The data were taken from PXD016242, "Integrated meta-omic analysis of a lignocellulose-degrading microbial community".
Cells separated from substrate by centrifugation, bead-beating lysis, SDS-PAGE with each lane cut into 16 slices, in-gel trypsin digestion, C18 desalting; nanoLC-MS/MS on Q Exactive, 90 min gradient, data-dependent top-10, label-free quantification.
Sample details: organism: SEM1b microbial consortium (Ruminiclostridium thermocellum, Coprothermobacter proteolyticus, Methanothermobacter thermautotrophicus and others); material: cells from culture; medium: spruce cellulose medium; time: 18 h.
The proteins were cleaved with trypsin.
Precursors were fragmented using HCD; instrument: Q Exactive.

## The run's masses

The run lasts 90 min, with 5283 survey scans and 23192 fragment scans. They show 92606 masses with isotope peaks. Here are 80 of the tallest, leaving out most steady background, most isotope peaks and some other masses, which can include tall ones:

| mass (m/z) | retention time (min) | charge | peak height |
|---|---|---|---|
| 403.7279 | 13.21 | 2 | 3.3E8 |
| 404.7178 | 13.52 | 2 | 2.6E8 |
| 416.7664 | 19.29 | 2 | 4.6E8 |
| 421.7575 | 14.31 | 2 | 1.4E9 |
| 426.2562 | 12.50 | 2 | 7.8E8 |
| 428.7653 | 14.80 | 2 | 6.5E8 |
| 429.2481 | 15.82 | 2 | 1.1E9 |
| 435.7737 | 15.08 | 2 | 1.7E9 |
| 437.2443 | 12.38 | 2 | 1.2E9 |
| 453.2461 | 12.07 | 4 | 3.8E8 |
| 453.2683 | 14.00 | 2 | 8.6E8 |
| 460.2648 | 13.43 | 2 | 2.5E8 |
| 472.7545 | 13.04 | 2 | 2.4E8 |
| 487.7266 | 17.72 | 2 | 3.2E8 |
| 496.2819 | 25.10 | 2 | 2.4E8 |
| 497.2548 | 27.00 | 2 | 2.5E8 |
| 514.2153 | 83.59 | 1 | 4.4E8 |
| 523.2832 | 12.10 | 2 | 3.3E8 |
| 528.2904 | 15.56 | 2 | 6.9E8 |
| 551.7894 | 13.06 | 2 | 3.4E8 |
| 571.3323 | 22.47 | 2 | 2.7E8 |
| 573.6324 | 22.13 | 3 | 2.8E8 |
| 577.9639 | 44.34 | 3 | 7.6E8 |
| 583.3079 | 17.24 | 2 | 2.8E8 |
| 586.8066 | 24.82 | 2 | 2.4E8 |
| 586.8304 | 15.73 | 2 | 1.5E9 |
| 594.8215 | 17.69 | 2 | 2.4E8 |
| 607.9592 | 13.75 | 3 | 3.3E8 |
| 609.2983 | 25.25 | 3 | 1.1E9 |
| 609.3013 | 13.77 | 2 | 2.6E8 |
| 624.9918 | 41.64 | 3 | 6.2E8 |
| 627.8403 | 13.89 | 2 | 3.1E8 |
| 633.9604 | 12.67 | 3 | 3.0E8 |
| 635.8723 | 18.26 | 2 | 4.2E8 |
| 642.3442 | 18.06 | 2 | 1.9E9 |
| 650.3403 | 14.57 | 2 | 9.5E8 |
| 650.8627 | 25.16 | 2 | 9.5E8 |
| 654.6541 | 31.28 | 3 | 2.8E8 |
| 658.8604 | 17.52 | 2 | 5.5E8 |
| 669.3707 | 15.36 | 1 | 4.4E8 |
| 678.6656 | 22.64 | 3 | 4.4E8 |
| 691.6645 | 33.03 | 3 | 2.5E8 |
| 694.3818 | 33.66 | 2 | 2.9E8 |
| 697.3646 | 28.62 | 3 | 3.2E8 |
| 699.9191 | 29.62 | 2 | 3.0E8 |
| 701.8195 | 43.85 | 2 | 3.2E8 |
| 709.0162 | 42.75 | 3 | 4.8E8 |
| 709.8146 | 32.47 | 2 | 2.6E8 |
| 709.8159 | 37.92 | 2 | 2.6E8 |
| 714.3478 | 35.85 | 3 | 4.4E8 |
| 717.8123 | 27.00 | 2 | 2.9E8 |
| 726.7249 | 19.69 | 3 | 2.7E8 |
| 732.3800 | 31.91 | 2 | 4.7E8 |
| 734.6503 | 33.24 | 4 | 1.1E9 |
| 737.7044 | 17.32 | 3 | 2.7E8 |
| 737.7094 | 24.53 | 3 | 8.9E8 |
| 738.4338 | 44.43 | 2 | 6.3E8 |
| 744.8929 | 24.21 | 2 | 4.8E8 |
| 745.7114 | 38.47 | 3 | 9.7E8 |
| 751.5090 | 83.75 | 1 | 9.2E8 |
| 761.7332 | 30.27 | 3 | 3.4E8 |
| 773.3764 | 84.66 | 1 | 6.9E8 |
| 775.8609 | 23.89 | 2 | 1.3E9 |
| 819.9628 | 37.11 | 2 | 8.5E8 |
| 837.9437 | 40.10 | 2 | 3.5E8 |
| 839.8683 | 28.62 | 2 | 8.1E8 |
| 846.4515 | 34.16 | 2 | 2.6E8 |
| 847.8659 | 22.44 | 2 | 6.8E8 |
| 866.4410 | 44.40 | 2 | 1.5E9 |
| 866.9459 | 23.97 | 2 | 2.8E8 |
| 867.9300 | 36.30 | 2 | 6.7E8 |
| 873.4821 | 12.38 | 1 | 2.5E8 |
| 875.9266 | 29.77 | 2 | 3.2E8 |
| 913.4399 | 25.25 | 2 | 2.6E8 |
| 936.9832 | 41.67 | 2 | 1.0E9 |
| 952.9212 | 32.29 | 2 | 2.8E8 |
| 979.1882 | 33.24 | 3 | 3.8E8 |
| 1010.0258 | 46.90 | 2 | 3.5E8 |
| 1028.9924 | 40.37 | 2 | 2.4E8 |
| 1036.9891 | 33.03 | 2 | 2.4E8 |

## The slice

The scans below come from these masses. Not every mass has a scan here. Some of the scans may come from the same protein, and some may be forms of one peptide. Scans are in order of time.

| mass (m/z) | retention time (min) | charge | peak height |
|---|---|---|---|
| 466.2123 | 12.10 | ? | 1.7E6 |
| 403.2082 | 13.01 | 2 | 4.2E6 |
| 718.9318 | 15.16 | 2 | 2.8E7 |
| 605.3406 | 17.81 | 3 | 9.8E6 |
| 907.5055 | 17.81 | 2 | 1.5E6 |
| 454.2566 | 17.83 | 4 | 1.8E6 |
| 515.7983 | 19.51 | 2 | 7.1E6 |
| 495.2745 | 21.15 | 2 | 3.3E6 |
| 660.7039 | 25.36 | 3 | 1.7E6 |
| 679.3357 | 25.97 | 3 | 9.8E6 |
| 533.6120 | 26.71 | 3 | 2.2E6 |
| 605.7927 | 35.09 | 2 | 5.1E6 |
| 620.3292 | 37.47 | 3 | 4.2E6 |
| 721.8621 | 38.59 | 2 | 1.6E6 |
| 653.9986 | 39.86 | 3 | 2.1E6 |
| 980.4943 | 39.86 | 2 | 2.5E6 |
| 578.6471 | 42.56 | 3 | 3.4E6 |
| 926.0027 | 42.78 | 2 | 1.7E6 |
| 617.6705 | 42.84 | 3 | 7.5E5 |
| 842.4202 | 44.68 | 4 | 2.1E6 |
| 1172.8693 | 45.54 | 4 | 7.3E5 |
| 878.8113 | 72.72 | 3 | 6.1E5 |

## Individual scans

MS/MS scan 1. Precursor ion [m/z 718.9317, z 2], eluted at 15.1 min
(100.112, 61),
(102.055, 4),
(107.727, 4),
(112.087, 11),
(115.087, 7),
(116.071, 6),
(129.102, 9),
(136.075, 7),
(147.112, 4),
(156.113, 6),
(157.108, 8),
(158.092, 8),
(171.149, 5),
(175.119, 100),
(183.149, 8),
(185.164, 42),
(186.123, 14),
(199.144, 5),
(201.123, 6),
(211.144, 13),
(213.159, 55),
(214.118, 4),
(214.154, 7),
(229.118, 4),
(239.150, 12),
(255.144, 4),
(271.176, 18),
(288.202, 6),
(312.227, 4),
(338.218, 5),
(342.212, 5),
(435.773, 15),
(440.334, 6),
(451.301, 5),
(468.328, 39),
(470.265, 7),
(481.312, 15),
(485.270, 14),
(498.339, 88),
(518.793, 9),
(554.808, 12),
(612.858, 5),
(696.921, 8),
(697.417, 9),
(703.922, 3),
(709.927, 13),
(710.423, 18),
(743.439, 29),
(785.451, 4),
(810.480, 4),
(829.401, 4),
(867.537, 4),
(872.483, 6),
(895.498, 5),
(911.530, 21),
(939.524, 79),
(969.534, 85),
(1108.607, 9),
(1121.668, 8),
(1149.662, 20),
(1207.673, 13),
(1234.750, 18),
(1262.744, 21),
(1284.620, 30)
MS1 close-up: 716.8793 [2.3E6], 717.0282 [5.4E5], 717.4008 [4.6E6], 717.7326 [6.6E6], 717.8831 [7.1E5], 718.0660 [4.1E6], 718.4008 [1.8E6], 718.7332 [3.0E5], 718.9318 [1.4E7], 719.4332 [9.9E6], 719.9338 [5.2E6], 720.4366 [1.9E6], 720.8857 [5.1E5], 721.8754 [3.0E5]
Best candidate: IVVRPSGTEPLLR (medium, 75%); or other (very low, 25%)
Assignments:
mz,ion
175.119,y1
498.339,y4
969.534,y9
939.524,b9
213.159,b2
185.164,a2
468.328,b4
1262.744,b12
911.530,a9
1149.662,b11
710.423,p-17^2+
1234.750,a12
271.176,y2-17
481.312,y4-17
485.270,y9^2+
1207.673,y11-17
211.144,internal PL
709.927,p-18^2+
554.808,y10-17^2+
112.087,immonium R-17
1108.607,y10-17
518.793,b10^2+
158.092,y1-17
1121.668,a11
183.149,internal PL-28
157.108,y1-18
470.265,b9^2+
288.202,y2
440.334,a4
872.483,y8
612.858,y11^2+
199.144,internal VV
451.301,b4-17
171.149,internal VV-28
312.227,b3
785.451,y7
810.480,b8
102.055,immonium E

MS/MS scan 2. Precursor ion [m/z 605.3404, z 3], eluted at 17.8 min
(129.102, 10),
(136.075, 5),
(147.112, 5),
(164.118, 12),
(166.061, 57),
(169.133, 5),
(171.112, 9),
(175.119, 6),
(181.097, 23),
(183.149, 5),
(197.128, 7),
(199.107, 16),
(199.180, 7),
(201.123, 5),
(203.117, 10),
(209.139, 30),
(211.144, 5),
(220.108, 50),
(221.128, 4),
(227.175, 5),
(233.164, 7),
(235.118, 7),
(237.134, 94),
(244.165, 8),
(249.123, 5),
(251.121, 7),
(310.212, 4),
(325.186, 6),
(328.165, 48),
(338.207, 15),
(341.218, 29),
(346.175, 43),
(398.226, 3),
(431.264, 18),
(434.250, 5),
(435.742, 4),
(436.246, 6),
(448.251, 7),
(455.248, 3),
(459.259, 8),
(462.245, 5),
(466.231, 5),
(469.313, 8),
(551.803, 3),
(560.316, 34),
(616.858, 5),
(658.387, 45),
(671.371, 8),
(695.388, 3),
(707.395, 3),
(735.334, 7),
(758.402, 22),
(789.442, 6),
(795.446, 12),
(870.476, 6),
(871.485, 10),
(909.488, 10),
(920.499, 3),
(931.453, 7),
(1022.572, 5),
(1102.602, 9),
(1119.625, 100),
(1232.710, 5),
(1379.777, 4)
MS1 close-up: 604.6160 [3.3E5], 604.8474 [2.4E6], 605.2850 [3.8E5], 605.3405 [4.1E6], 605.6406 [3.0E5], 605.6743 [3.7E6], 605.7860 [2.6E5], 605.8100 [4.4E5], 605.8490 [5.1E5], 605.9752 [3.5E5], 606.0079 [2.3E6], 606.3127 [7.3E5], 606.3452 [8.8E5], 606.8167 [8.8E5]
Best candidate: VHPTFIPLNHPLSSVR (high, 99%)
Assignments:
mz,ion
1119.625,y10
237.134,b2
328.165,internal PTF-18
658.387,y6
346.175,internal PTF
560.316,y10^2+
209.139,a2
181.097,internal PT-18
199.107,internal PT
795.446,y7
909.488,y8
171.112,internal PT-28
1102.602,y10-17
459.259,internal PTFI
235.118,internal HP
448.251,y4
325.186,internal PLN
789.442,y14^2+
175.119,y1
249.123,internal TF
462.245,internal PLNH
616.858,y11^2+
1022.572,y9
183.149,internal IP-28
201.123,internal LS
1232.710,y11
211.144,internal IP
221.128,internal TF-28
1379.777,y12
695.388,b6
455.248,y8^2+
398.226,y7^2+
551.803,y10-17^2+

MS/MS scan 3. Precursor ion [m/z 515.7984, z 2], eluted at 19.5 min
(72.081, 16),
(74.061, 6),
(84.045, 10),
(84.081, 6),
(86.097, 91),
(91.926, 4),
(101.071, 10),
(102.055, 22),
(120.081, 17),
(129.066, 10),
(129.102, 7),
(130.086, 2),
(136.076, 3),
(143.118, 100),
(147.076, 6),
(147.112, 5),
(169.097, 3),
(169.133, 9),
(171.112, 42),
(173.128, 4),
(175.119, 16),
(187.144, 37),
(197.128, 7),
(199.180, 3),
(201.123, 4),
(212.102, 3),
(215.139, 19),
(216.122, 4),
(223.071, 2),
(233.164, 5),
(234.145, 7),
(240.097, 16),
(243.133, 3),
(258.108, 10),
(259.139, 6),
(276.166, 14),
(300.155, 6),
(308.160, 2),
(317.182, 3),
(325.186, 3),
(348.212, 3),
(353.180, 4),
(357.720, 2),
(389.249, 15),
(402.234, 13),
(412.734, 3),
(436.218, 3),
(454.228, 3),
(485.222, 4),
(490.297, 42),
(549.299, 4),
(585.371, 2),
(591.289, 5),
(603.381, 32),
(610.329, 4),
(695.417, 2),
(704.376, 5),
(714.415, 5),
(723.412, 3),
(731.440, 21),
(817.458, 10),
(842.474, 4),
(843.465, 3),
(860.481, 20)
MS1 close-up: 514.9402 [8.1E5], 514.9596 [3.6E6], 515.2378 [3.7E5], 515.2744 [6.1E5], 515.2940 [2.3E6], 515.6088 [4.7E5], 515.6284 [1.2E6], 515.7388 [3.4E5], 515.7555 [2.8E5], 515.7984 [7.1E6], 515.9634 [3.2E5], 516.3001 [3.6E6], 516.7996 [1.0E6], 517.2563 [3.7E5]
Best candidate: GLEQLTLTR (high, 99%)
Assignments:
mz,ion
143.118,a2
86.097,immonium L/I
171.112,b2
490.297,y4
187.144,internal LT-28
603.381,y5
102.055,immonium E
731.440,y6
860.481,y7
215.139,internal LT
175.119,y1
240.097,internal EQ-18
389.249,y3
276.166,y2
101.071,immonium Q
258.108,internal EQ
84.045,immonium E-18
197.128,internal LT-18
74.061,immonium T
259.139,y2-17
300.155,b3
714.415,y6-17
842.474,y7-18
243.133,internal LE
585.371,y5-18

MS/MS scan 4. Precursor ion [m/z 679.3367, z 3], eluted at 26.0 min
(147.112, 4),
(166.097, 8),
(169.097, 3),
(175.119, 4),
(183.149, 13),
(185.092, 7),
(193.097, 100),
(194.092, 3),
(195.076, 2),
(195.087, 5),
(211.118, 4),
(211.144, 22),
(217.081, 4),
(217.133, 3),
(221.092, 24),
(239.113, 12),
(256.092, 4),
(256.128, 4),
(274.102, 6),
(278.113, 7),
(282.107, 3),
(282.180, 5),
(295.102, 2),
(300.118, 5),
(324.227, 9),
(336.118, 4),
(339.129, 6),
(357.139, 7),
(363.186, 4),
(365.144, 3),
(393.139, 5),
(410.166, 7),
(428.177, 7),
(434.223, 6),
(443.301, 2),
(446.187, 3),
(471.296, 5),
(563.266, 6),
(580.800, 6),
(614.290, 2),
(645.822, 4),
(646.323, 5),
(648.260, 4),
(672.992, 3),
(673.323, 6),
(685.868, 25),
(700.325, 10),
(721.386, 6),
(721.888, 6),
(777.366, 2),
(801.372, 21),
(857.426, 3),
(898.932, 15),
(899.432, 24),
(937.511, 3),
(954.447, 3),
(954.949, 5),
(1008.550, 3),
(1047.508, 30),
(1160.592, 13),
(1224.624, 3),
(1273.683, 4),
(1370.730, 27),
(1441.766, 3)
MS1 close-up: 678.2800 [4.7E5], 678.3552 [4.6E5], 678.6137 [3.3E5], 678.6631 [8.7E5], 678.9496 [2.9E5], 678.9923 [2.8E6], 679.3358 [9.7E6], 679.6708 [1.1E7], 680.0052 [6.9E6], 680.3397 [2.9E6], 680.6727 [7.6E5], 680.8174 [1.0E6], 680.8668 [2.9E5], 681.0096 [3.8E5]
Best candidate: GYGDTTAPLIFVTHEASEK (high, 99%)
Assignments:
mz,ion
193.097,a2
1047.508,y9
1370.730,y12
685.868,y12^2+
221.092,b2
211.144,internal PL
801.372,y7
1160.592,y10
183.149,internal PL-28
239.113,internal TH
700.325,y6
324.227,internal PLI
278.113,b3
721.888,y13^2+ iso1
274.102,internal GDT
580.800,y10^2+
721.386,y13^2+
563.266,y5
434.223,y4
282.180,internal APL
393.139,b4
471.296,internal PLIF
363.186,y3
256.092,internal GDT-18
648.260,b7-18
211.118,internal TH-28
336.118,internal YGD
217.081,internal DT
1273.683,y11
147.112,y1
169.097,internal AP
1441.766,y13
365.144,a4

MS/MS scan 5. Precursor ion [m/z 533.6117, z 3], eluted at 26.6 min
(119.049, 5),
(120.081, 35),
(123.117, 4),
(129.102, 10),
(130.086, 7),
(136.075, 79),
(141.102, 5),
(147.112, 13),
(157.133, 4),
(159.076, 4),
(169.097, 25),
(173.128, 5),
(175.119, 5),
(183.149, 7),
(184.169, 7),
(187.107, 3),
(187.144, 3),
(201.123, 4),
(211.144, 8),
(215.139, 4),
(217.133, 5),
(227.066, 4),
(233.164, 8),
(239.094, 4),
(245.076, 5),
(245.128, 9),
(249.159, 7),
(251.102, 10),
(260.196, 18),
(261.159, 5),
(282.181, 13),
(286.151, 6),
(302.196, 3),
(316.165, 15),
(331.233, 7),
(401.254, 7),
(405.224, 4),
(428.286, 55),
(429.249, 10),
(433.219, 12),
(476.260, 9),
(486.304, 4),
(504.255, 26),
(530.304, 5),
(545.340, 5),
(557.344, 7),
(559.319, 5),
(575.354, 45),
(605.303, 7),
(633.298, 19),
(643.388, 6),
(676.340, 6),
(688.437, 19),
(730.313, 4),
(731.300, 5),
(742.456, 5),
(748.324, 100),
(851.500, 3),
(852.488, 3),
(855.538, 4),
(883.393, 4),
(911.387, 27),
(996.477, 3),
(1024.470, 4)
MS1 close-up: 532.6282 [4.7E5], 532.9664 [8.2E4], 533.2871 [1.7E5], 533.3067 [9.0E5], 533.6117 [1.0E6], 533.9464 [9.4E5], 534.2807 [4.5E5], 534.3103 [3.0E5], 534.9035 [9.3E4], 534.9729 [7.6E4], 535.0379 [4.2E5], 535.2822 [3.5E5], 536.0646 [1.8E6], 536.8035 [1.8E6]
Best candidate: REFAEDYIFPAIK (high, 99%)
Assignments:
mz,ion
748.324,b6
136.075,immonium Y
428.286,y4
575.354,y5
120.081,immonium F
911.387,b7
504.255,b4
169.097,internal PA
633.298,b5
688.437,y6
260.196,y2
316.165,internal FPA
147.112,y1
282.181,internal PAI
433.219,b3
129.102,y1-18
429.249,internal IFPA
476.260,a4
245.128,internal FP
233.164,internal IF-28
605.303,a5
331.233,y3
130.086,y1-17
286.151,b2
731.300,b6-17
217.133,internal FP-28
261.159,internal IF
141.102,internal PA-28
245.076,internal ED
227.066,internal ED-18
1024.470,b8
730.313,b6-18
883.393,a7
405.224,a3
996.477,a8
851.500,y7

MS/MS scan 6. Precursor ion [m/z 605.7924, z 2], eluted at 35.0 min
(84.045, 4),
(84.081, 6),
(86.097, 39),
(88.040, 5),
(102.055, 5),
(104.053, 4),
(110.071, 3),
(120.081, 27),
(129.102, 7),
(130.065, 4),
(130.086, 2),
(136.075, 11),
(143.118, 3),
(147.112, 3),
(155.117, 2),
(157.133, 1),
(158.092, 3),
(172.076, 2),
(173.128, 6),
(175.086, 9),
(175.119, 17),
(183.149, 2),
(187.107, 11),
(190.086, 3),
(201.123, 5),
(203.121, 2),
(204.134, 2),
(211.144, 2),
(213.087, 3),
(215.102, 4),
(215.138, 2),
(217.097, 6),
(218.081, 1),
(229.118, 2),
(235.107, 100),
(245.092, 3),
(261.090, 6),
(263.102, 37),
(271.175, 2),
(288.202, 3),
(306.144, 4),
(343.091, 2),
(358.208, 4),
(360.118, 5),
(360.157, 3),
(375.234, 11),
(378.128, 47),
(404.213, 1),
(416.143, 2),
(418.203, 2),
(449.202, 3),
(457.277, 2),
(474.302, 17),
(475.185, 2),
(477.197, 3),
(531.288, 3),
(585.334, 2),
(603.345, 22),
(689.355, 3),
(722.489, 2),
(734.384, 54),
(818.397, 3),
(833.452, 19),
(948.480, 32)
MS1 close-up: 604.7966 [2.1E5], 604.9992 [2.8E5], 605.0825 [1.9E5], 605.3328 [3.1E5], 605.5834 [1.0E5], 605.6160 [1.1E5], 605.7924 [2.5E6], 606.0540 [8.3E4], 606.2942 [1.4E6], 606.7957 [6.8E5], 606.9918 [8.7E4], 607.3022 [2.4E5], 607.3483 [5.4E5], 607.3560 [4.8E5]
Best candidate: unknown

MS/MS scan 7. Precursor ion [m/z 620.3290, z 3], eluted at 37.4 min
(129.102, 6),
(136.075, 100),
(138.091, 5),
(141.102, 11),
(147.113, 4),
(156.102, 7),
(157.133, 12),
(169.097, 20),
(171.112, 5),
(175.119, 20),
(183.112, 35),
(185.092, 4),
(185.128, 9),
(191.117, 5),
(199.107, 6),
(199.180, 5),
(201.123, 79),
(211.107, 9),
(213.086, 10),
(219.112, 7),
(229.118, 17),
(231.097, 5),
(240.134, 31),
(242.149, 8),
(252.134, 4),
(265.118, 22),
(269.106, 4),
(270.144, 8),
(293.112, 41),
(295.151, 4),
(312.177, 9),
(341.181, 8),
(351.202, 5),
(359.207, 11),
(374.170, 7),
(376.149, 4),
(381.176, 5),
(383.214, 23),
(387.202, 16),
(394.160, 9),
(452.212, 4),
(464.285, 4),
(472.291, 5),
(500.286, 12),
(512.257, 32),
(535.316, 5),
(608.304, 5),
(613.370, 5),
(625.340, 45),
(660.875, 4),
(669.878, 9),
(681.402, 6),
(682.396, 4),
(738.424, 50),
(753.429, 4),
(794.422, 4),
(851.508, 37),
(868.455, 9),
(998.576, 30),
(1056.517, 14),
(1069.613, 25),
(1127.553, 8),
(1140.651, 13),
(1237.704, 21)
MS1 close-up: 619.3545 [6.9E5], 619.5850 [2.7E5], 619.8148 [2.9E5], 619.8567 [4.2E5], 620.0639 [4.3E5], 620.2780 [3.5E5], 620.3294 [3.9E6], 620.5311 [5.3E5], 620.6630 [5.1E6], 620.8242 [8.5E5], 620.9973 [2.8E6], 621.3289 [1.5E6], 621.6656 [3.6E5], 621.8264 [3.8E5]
Best candidate: EVYETPAAFLLLEAHR (high, 99%)
Assignments:
mz,ion
136.075,immonium Y
201.123,a2
738.424,y6
625.340,y5
293.112,internal YE
851.508,y7
512.257,y4
240.134,internal PAA
998.576,y8
1069.613,y9
383.214,y3
265.118,internal YE-28
1237.704,y11
169.097,internal PA
175.119,y1
229.118,b2
387.202,internal PAAF
1140.651,y10
500.286,internal PAAFL
141.102,internal PA-28
213.086,internal ET-18
312.177,y2
669.878,y12^2+
211.107,b2-18
394.160,internal YET
270.144,internal TPA
341.181,internal TPAA
219.112,internal AF
374.170,b3-18
199.107,internal TP
613.370,internal PAAFLL
171.112,internal TP-28
231.097,internal ET
191.117,internal AF-28
252.134,internal TPA-18
376.149,internal YET-18
295.151,y2-17
660.875,y12-18^2+

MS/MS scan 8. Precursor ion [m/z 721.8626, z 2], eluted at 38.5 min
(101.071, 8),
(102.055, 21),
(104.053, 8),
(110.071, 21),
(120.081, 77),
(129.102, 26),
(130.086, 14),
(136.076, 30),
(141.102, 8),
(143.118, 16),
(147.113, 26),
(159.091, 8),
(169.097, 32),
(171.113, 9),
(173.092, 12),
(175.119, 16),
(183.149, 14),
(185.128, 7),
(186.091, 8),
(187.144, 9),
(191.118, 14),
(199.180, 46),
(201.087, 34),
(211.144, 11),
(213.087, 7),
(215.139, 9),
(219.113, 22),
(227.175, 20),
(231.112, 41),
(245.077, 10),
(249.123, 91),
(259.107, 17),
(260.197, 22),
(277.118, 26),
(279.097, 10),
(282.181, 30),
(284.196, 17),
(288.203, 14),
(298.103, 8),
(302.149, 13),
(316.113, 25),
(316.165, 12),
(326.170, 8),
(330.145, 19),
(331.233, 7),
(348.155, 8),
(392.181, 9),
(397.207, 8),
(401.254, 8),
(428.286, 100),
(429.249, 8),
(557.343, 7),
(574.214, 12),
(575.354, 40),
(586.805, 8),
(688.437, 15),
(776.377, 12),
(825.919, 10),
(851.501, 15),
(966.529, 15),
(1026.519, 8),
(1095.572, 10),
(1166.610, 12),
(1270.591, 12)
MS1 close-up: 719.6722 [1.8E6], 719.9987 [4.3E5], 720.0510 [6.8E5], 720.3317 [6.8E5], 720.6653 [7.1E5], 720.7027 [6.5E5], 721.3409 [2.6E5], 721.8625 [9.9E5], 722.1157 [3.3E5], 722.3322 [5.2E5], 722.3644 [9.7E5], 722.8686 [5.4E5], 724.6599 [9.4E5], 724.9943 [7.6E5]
Compared with scan 5, the neutral mass is about 156.10 Da lighter. The peaks in common include that scan's y1, y2, y3, y4, y5, y6 and y7. Shifted by that mass: scan 5's b3 to 277.118 (b2 here), b4 to 348.155 (b3 here).
Best candidate: EFAEDYIFPAIK (high, 99%)
Assignments:
mz,ion
428.286,y4
249.123,a2
120.081,immonium F
575.354,y5
201.087,internal AE
169.097,internal PA
282.181,internal PAI
136.076,immonium Y
277.118,b2
147.113,y1
129.102,y1-18
316.113,internal AED
219.113,internal FA
260.197,y2
102.055,a1
330.145,b3-18
259.107,b2-18
966.529,y8
851.501,y7
688.437,y6
191.118,internal FA-28
130.086,y1-17
316.165,internal FPA
173.092,internal AE-28
574.214,b5-18
1166.610,y10
245.077,internal ED
279.097,internal DY
1095.572,y9
392.181,internal DYI
348.155,b3
429.249,internal IFPA
298.103,internal AED-18
141.102,internal PA-28
185.128,internal AI
331.233,y3

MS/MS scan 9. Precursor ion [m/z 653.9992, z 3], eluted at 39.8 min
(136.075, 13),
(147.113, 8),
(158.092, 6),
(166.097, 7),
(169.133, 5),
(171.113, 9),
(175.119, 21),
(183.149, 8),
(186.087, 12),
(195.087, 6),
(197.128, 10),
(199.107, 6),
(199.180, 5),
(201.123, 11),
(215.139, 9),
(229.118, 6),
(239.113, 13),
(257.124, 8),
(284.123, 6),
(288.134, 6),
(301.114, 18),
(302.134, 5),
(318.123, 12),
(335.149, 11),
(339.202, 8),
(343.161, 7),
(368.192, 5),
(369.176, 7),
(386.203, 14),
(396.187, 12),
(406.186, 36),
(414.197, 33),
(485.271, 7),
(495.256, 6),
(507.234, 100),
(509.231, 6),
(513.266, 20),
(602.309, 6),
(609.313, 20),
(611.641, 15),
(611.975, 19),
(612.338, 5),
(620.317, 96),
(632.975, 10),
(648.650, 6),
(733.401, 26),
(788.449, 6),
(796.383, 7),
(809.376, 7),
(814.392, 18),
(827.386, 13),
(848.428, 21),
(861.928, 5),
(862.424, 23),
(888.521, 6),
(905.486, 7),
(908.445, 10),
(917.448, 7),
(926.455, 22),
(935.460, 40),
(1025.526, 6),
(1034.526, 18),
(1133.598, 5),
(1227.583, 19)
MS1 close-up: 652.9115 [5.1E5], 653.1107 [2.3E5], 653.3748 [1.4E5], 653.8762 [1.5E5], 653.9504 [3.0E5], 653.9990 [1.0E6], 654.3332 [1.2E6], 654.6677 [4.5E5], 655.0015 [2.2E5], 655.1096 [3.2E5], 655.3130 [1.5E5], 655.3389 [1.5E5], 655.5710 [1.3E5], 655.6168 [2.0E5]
Best candidate: GAGDLPTGSAVVSDILTACGR (high, 99%)
Assignments:
mz,ion
507.234,y5
620.317,y6
935.460,y9
406.186,y4
414.197,b5
733.401,y7
926.455,b11
848.428,y8
175.119,y1
513.266,internal PTGSAV
1227.583,b14
301.114,b4
1034.526,y10
386.203,a5
827.386,b10
186.087,b3
396.187,b5-18
318.123,y3-17
335.149,y3
201.123,internal DL-28
908.445,b11-18
197.128,internal LT-18
171.113,internal AV
215.139,internal LT
343.161,internal PTGS
809.376,b10-18
917.448,y9-18
284.123,internal VSD-18
229.118,internal DL
199.107,internal PT
158.092,a3
602.309,y6-18
1025.526,b12
302.134,internal VSD
1133.598,y11

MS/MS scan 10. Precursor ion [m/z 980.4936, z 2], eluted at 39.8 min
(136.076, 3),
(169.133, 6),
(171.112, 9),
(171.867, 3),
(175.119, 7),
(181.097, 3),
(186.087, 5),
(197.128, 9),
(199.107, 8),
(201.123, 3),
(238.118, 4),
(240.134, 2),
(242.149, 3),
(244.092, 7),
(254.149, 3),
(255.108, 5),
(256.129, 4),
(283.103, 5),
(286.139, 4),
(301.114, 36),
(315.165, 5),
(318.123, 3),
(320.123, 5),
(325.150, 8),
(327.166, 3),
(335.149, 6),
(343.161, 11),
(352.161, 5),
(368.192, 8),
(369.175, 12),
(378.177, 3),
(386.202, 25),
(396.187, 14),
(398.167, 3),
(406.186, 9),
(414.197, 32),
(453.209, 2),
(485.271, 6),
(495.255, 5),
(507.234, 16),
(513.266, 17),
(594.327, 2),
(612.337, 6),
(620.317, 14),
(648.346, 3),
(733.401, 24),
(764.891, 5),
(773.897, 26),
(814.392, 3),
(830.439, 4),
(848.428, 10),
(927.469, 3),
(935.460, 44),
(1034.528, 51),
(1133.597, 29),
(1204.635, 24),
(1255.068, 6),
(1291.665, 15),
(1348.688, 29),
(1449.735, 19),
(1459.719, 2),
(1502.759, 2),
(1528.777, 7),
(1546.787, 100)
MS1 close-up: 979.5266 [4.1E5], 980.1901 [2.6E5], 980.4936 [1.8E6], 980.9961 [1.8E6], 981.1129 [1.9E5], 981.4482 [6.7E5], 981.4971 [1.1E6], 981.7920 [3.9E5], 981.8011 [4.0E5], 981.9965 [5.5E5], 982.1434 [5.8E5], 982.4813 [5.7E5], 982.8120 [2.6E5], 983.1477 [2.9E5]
Same neutral mass as scan 9, at another charge and at about the same time. The peaks in common include that scan's y4, y5, y6, y7, y8, y9, y10 and y11.
Best candidate: GAGDLPTGSAVVSDILTACGR (high, 99%)
Assignments:
mz,ion
1546.787,y16
1034.528,y10
935.460,y9
301.114,b4
414.197,b5
1348.688,y14
1133.597,y11
773.897,y16^2+
386.202,a5
733.401,y7
1204.635,y12
1449.735,y15
513.266,internal PTGSAV
507.234,y5
1291.665,y13
396.187,b5-18
620.317,y6
343.161,internal PTGS
848.428,y8
406.186,y4
171.112,internal AV
199.107,internal PT
175.119,y1
244.092,internal AGD
1528.777,y16-18
335.149,y3
764.891,y16-18^2+
283.103,b4-18
315.165,internal GSAV
186.087,b3
238.118,internal PTG-18
256.129,internal PTG
830.439,y17^2+
286.139,internal GDL
181.097,internal PT-18
318.123,y3-17

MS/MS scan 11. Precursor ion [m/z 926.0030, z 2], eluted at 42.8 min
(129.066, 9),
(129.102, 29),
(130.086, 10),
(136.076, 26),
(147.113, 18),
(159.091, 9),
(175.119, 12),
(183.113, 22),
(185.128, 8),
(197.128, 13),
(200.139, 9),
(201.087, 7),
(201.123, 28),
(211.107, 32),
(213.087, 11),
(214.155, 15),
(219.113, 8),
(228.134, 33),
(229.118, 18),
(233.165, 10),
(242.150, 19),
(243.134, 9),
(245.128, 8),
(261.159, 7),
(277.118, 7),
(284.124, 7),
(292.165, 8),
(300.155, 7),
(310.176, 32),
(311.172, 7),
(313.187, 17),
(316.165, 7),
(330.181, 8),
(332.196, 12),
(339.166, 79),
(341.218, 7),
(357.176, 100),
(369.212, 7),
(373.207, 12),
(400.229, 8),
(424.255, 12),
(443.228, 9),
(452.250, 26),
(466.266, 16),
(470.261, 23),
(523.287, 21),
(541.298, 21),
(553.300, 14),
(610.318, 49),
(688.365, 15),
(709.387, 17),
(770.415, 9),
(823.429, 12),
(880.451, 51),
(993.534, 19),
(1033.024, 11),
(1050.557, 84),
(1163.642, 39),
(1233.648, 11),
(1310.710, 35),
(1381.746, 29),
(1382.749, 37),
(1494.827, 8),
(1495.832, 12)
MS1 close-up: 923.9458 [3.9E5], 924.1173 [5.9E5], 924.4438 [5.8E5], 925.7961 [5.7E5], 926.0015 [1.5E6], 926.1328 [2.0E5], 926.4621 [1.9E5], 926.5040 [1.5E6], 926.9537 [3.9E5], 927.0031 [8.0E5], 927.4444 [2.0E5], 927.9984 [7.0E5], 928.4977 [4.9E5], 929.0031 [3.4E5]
Best candidate: EVQIAFLGLGNVGSGVYK (high, 99%)
Assignments:
mz,ion
357.176,b3
1050.557,y11
339.166,b3-18
880.451,y9
610.318,y6
1163.642,y12
1382.749,y14 iso1
1310.710,y13
228.134,internal VQ
211.107,b2-18
310.176,y2
129.102,y1-18
1381.746,y14
201.123,a2
136.076,immonium Y
452.250,b4-18
470.261,b4
523.287,b5-18
541.298,b5
242.150,internal QI
993.534,y10
147.113,y1
229.118,b2
709.387,y7
313.187,internal QIA
466.266,y4
214.155,internal QI-28
688.365,b6
553.300,y5
823.429,y8
332.196,internal IAF
1495.832,y15 iso1
233.165,internal FL-28
130.086,y1-17
200.139,internal VQ-28
1494.827,y15
292.165,y2-18
219.113,internal AF
185.128,internal IA
261.159,internal FL
341.218,internal VQI

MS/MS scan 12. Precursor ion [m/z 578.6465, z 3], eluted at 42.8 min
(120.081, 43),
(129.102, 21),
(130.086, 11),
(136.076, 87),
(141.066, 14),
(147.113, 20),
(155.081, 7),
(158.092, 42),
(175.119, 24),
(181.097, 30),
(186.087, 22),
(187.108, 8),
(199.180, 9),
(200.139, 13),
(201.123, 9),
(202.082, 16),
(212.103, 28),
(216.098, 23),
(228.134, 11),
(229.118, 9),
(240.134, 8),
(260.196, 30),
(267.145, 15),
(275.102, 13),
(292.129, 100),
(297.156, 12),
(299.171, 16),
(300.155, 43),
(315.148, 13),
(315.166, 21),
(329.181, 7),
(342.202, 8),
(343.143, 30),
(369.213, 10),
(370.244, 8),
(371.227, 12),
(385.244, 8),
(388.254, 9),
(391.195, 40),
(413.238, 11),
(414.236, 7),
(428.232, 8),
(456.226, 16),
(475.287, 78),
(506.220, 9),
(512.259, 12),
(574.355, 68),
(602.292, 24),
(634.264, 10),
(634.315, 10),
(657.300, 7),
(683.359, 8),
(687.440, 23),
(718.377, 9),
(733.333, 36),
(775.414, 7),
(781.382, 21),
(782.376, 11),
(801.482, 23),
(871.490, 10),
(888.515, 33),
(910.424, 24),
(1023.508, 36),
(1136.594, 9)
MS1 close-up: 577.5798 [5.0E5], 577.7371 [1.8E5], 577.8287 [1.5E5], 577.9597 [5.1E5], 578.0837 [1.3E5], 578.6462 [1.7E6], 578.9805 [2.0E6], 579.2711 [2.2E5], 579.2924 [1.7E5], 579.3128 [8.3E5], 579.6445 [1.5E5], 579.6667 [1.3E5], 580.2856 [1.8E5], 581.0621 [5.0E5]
Best candidate: NALADLILEFKDTDR (fairly high, 90%)
Assignments:
mz,ion
120.081,immonium F
300.155,internal LAD
158.092,a2
391.195,y3
1023.508,y8
910.424,y7
175.119,y1
186.087,b2
781.382,y6
299.171,b3
512.259,y8^2+
413.238,internal LADL
634.315,y5
506.220,y4
1136.594,y9
718.377,y12^2+
342.202,internal DLI
Another precursor seems to contribute: YQVPGGMLSNLVSQLK [z=3] - y1 147.113, y2 260.196, b2 292.129, y3 388.254, y4 475.287, y5 574.355, b6 602.292, y6 687.440, b7 733.333, y7 801.482, y8 888.515

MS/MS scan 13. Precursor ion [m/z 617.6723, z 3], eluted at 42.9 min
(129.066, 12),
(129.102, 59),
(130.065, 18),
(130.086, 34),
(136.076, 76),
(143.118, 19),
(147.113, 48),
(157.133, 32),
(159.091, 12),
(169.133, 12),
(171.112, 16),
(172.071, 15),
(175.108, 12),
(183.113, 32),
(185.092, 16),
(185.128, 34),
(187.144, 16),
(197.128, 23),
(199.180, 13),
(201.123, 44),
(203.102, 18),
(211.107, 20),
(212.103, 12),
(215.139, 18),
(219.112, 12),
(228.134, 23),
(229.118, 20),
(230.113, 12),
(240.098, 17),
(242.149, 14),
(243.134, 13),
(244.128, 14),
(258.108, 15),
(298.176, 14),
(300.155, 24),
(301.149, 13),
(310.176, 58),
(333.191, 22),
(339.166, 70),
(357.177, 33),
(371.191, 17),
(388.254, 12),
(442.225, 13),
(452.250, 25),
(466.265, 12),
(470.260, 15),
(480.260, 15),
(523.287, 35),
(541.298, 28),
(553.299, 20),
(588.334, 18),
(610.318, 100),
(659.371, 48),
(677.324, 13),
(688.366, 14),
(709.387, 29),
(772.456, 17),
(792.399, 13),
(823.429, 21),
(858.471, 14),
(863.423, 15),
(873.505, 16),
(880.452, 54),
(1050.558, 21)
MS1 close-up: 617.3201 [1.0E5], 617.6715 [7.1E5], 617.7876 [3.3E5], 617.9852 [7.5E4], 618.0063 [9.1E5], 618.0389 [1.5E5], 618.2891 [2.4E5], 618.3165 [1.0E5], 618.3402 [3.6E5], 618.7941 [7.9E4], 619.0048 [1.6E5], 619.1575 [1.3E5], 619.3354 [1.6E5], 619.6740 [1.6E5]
Same neutral mass as scan 11, in a different charge state and at about the same time. The peaks in common include scan 11's y2, y4, y5, y6, y7, y8, y9 and y11.
Best candidate: EVQIAFLGLGNVGSGVYK (high, 99%)
Assignments:
mz,ion
610.318,y6
136.076,immonium Y
339.166,b3-18
129.102,y1-18
310.176,y2
880.452,y9
147.113,y1
201.123,a2
523.287,b5-18
185.128,internal IA
130.086,y1-17
357.177,b3
157.133,internal IA-28
709.387,y7
541.298,b5
452.250,b4-18
228.134,internal VQ
1050.558,y11
823.429,y8
229.118,b2
211.107,b2-18
553.299,y5
143.118,internal LG-28
171.112,internal LG
863.423,y9-17
470.260,b4
172.071,internal GN
244.128,internal VGS
242.149,internal QI
688.366,b6
858.471,b8
301.149,internal VGSG
466.265,y4
219.112,internal AF

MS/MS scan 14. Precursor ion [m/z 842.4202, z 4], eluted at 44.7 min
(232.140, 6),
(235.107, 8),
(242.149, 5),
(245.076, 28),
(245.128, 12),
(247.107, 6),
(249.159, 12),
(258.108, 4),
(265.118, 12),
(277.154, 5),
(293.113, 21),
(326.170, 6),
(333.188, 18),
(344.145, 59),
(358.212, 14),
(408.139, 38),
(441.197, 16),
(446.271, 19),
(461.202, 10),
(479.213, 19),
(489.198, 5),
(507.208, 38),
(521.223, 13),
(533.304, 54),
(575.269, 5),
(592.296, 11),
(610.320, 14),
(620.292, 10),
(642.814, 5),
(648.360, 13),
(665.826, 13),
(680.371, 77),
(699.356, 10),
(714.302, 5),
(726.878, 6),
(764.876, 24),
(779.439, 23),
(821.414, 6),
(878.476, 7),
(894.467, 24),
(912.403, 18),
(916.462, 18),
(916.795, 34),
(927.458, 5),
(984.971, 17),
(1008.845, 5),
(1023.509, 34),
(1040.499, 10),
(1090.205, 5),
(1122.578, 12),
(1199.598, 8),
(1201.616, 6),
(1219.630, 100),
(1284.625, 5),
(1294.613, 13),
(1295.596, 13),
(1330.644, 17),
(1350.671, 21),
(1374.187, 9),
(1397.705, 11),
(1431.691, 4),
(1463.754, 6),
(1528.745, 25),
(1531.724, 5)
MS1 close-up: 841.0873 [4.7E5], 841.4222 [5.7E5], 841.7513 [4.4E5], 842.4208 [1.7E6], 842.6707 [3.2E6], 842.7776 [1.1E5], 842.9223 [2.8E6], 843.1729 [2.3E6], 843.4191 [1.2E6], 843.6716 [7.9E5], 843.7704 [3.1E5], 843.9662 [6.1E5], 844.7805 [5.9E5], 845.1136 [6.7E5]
Best candidate: none found

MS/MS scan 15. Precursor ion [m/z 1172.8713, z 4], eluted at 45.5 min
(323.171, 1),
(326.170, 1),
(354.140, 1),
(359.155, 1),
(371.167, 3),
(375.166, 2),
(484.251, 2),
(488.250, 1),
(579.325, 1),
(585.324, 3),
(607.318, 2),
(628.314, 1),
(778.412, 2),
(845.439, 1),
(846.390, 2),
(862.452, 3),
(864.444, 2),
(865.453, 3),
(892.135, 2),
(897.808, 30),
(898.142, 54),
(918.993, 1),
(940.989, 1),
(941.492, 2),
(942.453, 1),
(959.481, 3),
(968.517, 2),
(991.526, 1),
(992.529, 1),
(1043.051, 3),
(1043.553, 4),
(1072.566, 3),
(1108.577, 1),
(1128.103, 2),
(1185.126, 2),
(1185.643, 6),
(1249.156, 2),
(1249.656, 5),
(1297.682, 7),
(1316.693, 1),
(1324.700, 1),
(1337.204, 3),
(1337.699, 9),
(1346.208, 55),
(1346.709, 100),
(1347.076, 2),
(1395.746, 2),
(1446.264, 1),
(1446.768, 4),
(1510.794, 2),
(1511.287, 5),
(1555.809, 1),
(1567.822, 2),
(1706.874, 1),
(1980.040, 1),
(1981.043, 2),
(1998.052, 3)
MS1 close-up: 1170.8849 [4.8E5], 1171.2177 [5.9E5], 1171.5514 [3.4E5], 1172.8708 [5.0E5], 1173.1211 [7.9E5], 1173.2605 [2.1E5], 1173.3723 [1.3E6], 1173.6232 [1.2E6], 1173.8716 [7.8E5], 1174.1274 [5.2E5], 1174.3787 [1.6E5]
Best candidate: unassigned

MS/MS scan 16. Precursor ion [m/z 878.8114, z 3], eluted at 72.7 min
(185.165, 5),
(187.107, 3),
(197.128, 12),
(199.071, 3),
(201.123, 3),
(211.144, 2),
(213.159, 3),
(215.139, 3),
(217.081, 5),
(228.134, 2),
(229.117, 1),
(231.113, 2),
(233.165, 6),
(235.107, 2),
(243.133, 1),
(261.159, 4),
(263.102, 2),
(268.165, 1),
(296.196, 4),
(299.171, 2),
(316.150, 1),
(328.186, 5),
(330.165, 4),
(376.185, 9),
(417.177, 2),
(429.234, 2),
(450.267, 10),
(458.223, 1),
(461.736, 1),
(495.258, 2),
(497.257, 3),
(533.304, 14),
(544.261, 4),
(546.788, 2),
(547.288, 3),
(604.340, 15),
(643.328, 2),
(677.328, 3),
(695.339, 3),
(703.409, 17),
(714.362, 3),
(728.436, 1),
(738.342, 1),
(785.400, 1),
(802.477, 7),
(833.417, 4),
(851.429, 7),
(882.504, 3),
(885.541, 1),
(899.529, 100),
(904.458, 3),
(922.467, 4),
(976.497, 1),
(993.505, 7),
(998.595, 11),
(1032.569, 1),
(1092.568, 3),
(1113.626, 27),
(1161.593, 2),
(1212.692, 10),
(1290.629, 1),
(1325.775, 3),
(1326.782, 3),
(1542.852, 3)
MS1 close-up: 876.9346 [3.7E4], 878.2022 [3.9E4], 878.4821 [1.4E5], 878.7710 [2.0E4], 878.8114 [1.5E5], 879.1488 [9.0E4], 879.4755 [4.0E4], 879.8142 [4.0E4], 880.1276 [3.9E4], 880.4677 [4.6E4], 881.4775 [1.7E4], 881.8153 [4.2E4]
Best candidate: LFDFTAGVAAVSELVDVPVVAGSTLR at M+1 (high, 99%)
Assignments:
mz,ion
899.529,y9
1113.626,y11
703.409,y7
604.340,y6
533.304,y5
197.128,internal VP
998.595,y10
1212.692,y12
450.267,y9^2+
376.185,b3
802.477,y8
993.505,b10
851.429,b8
233.165,a2
328.186,internal LVD
217.081,internal SE
185.165,internal LV-28
833.417,b8-18
330.165,internal SEL
296.196,internal VPV
261.159,b2
922.467,b9
904.458,b9-18
187.107,internal VS
1092.568,b11
215.139,internal TL
1326.782,y13 iso1
695.339,b6
1325.775,y13
882.504,y9-17
213.159,internal LV
199.071,internal SE-18
677.328,b6-18
228.134,internal AGV
235.107,internal FD-28
429.234,internal VSEL
299.171,internal AGVA
263.102,internal FD
1161.593,b12-18
243.133,internal EL
1290.629,b13-18
316.150,internal VSE

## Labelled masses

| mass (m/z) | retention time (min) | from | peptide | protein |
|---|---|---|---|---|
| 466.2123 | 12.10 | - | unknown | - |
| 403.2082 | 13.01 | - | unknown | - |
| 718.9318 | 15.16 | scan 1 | IVVRPSGTEPLLR (uncertain) | - |
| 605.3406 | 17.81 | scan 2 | VHPTFIPLNHPLSSVR | hom |
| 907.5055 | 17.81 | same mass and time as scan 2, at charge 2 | VHPTFIPLNHPLSSVR | hom |
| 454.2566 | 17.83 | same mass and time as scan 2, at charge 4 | VHPTFIPLNHPLSSVR | hom |
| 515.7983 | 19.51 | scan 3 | GLEQLTLTR | argG |
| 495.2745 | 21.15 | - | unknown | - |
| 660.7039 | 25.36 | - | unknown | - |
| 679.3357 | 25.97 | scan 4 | GYGDTTAPLIFVTHEASEK | hom |
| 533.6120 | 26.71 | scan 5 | REFAEDYIFPAIK | argG |
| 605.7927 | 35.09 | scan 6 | unknown | - |
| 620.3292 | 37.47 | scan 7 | EVYETPAAFLLLEAHR | argG |
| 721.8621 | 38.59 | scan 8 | EFAEDYIFPAIK | argG |
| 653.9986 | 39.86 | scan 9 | GAGDLPTGSAVVSDILTACGR | hom |
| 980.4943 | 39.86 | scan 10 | GAGDLPTGSAVVSDILTACGR | hom |
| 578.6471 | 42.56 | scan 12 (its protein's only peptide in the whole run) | NALADLILEFKDTDR | Uncharacterized protein (A0A7J4MUQ6) (rests on one peptide) |
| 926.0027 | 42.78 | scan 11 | EVQIAFLGLGNVGSGVYK | hom |
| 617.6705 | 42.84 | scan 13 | EVQIAFLGLGNVGSGVYK | hom |
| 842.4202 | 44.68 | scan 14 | unknown | - |
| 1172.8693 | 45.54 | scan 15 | unknown | - |
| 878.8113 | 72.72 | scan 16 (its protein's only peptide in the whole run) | LFDFTAGVAAVSELVDVPVVAGSTLR at M+1 | Uncharacterized protein (A0A7J4MUQ6) (rests on one peptide) |

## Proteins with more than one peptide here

- Scans 2, 4, 9, 10, 11 and 13: 4 peptides of Homoserine dehydrogenase (hom, L7VKY5, Thermoclostridium stercorarium). These scans cover residues 3-20, 263-278, 300-320 and 379-397 of its 423 residues.
- Scans 3, 5, 7 and 8: 4 peptides of Argininosuccinate synthase (argG, A0A7J4MXW1, Methanothermobacter thermautotrophicus). These scans cover residues 65-77 and 265-289 of its 394 residues.
- Scans 12 and 16: 2 peptides of Uncharacterized protein (HA285_01020, A0A7J4MUQ6, Methanothermobacter thermautotrophicus). These scans cover residues 21-35 and 184-209 of its 452 residues.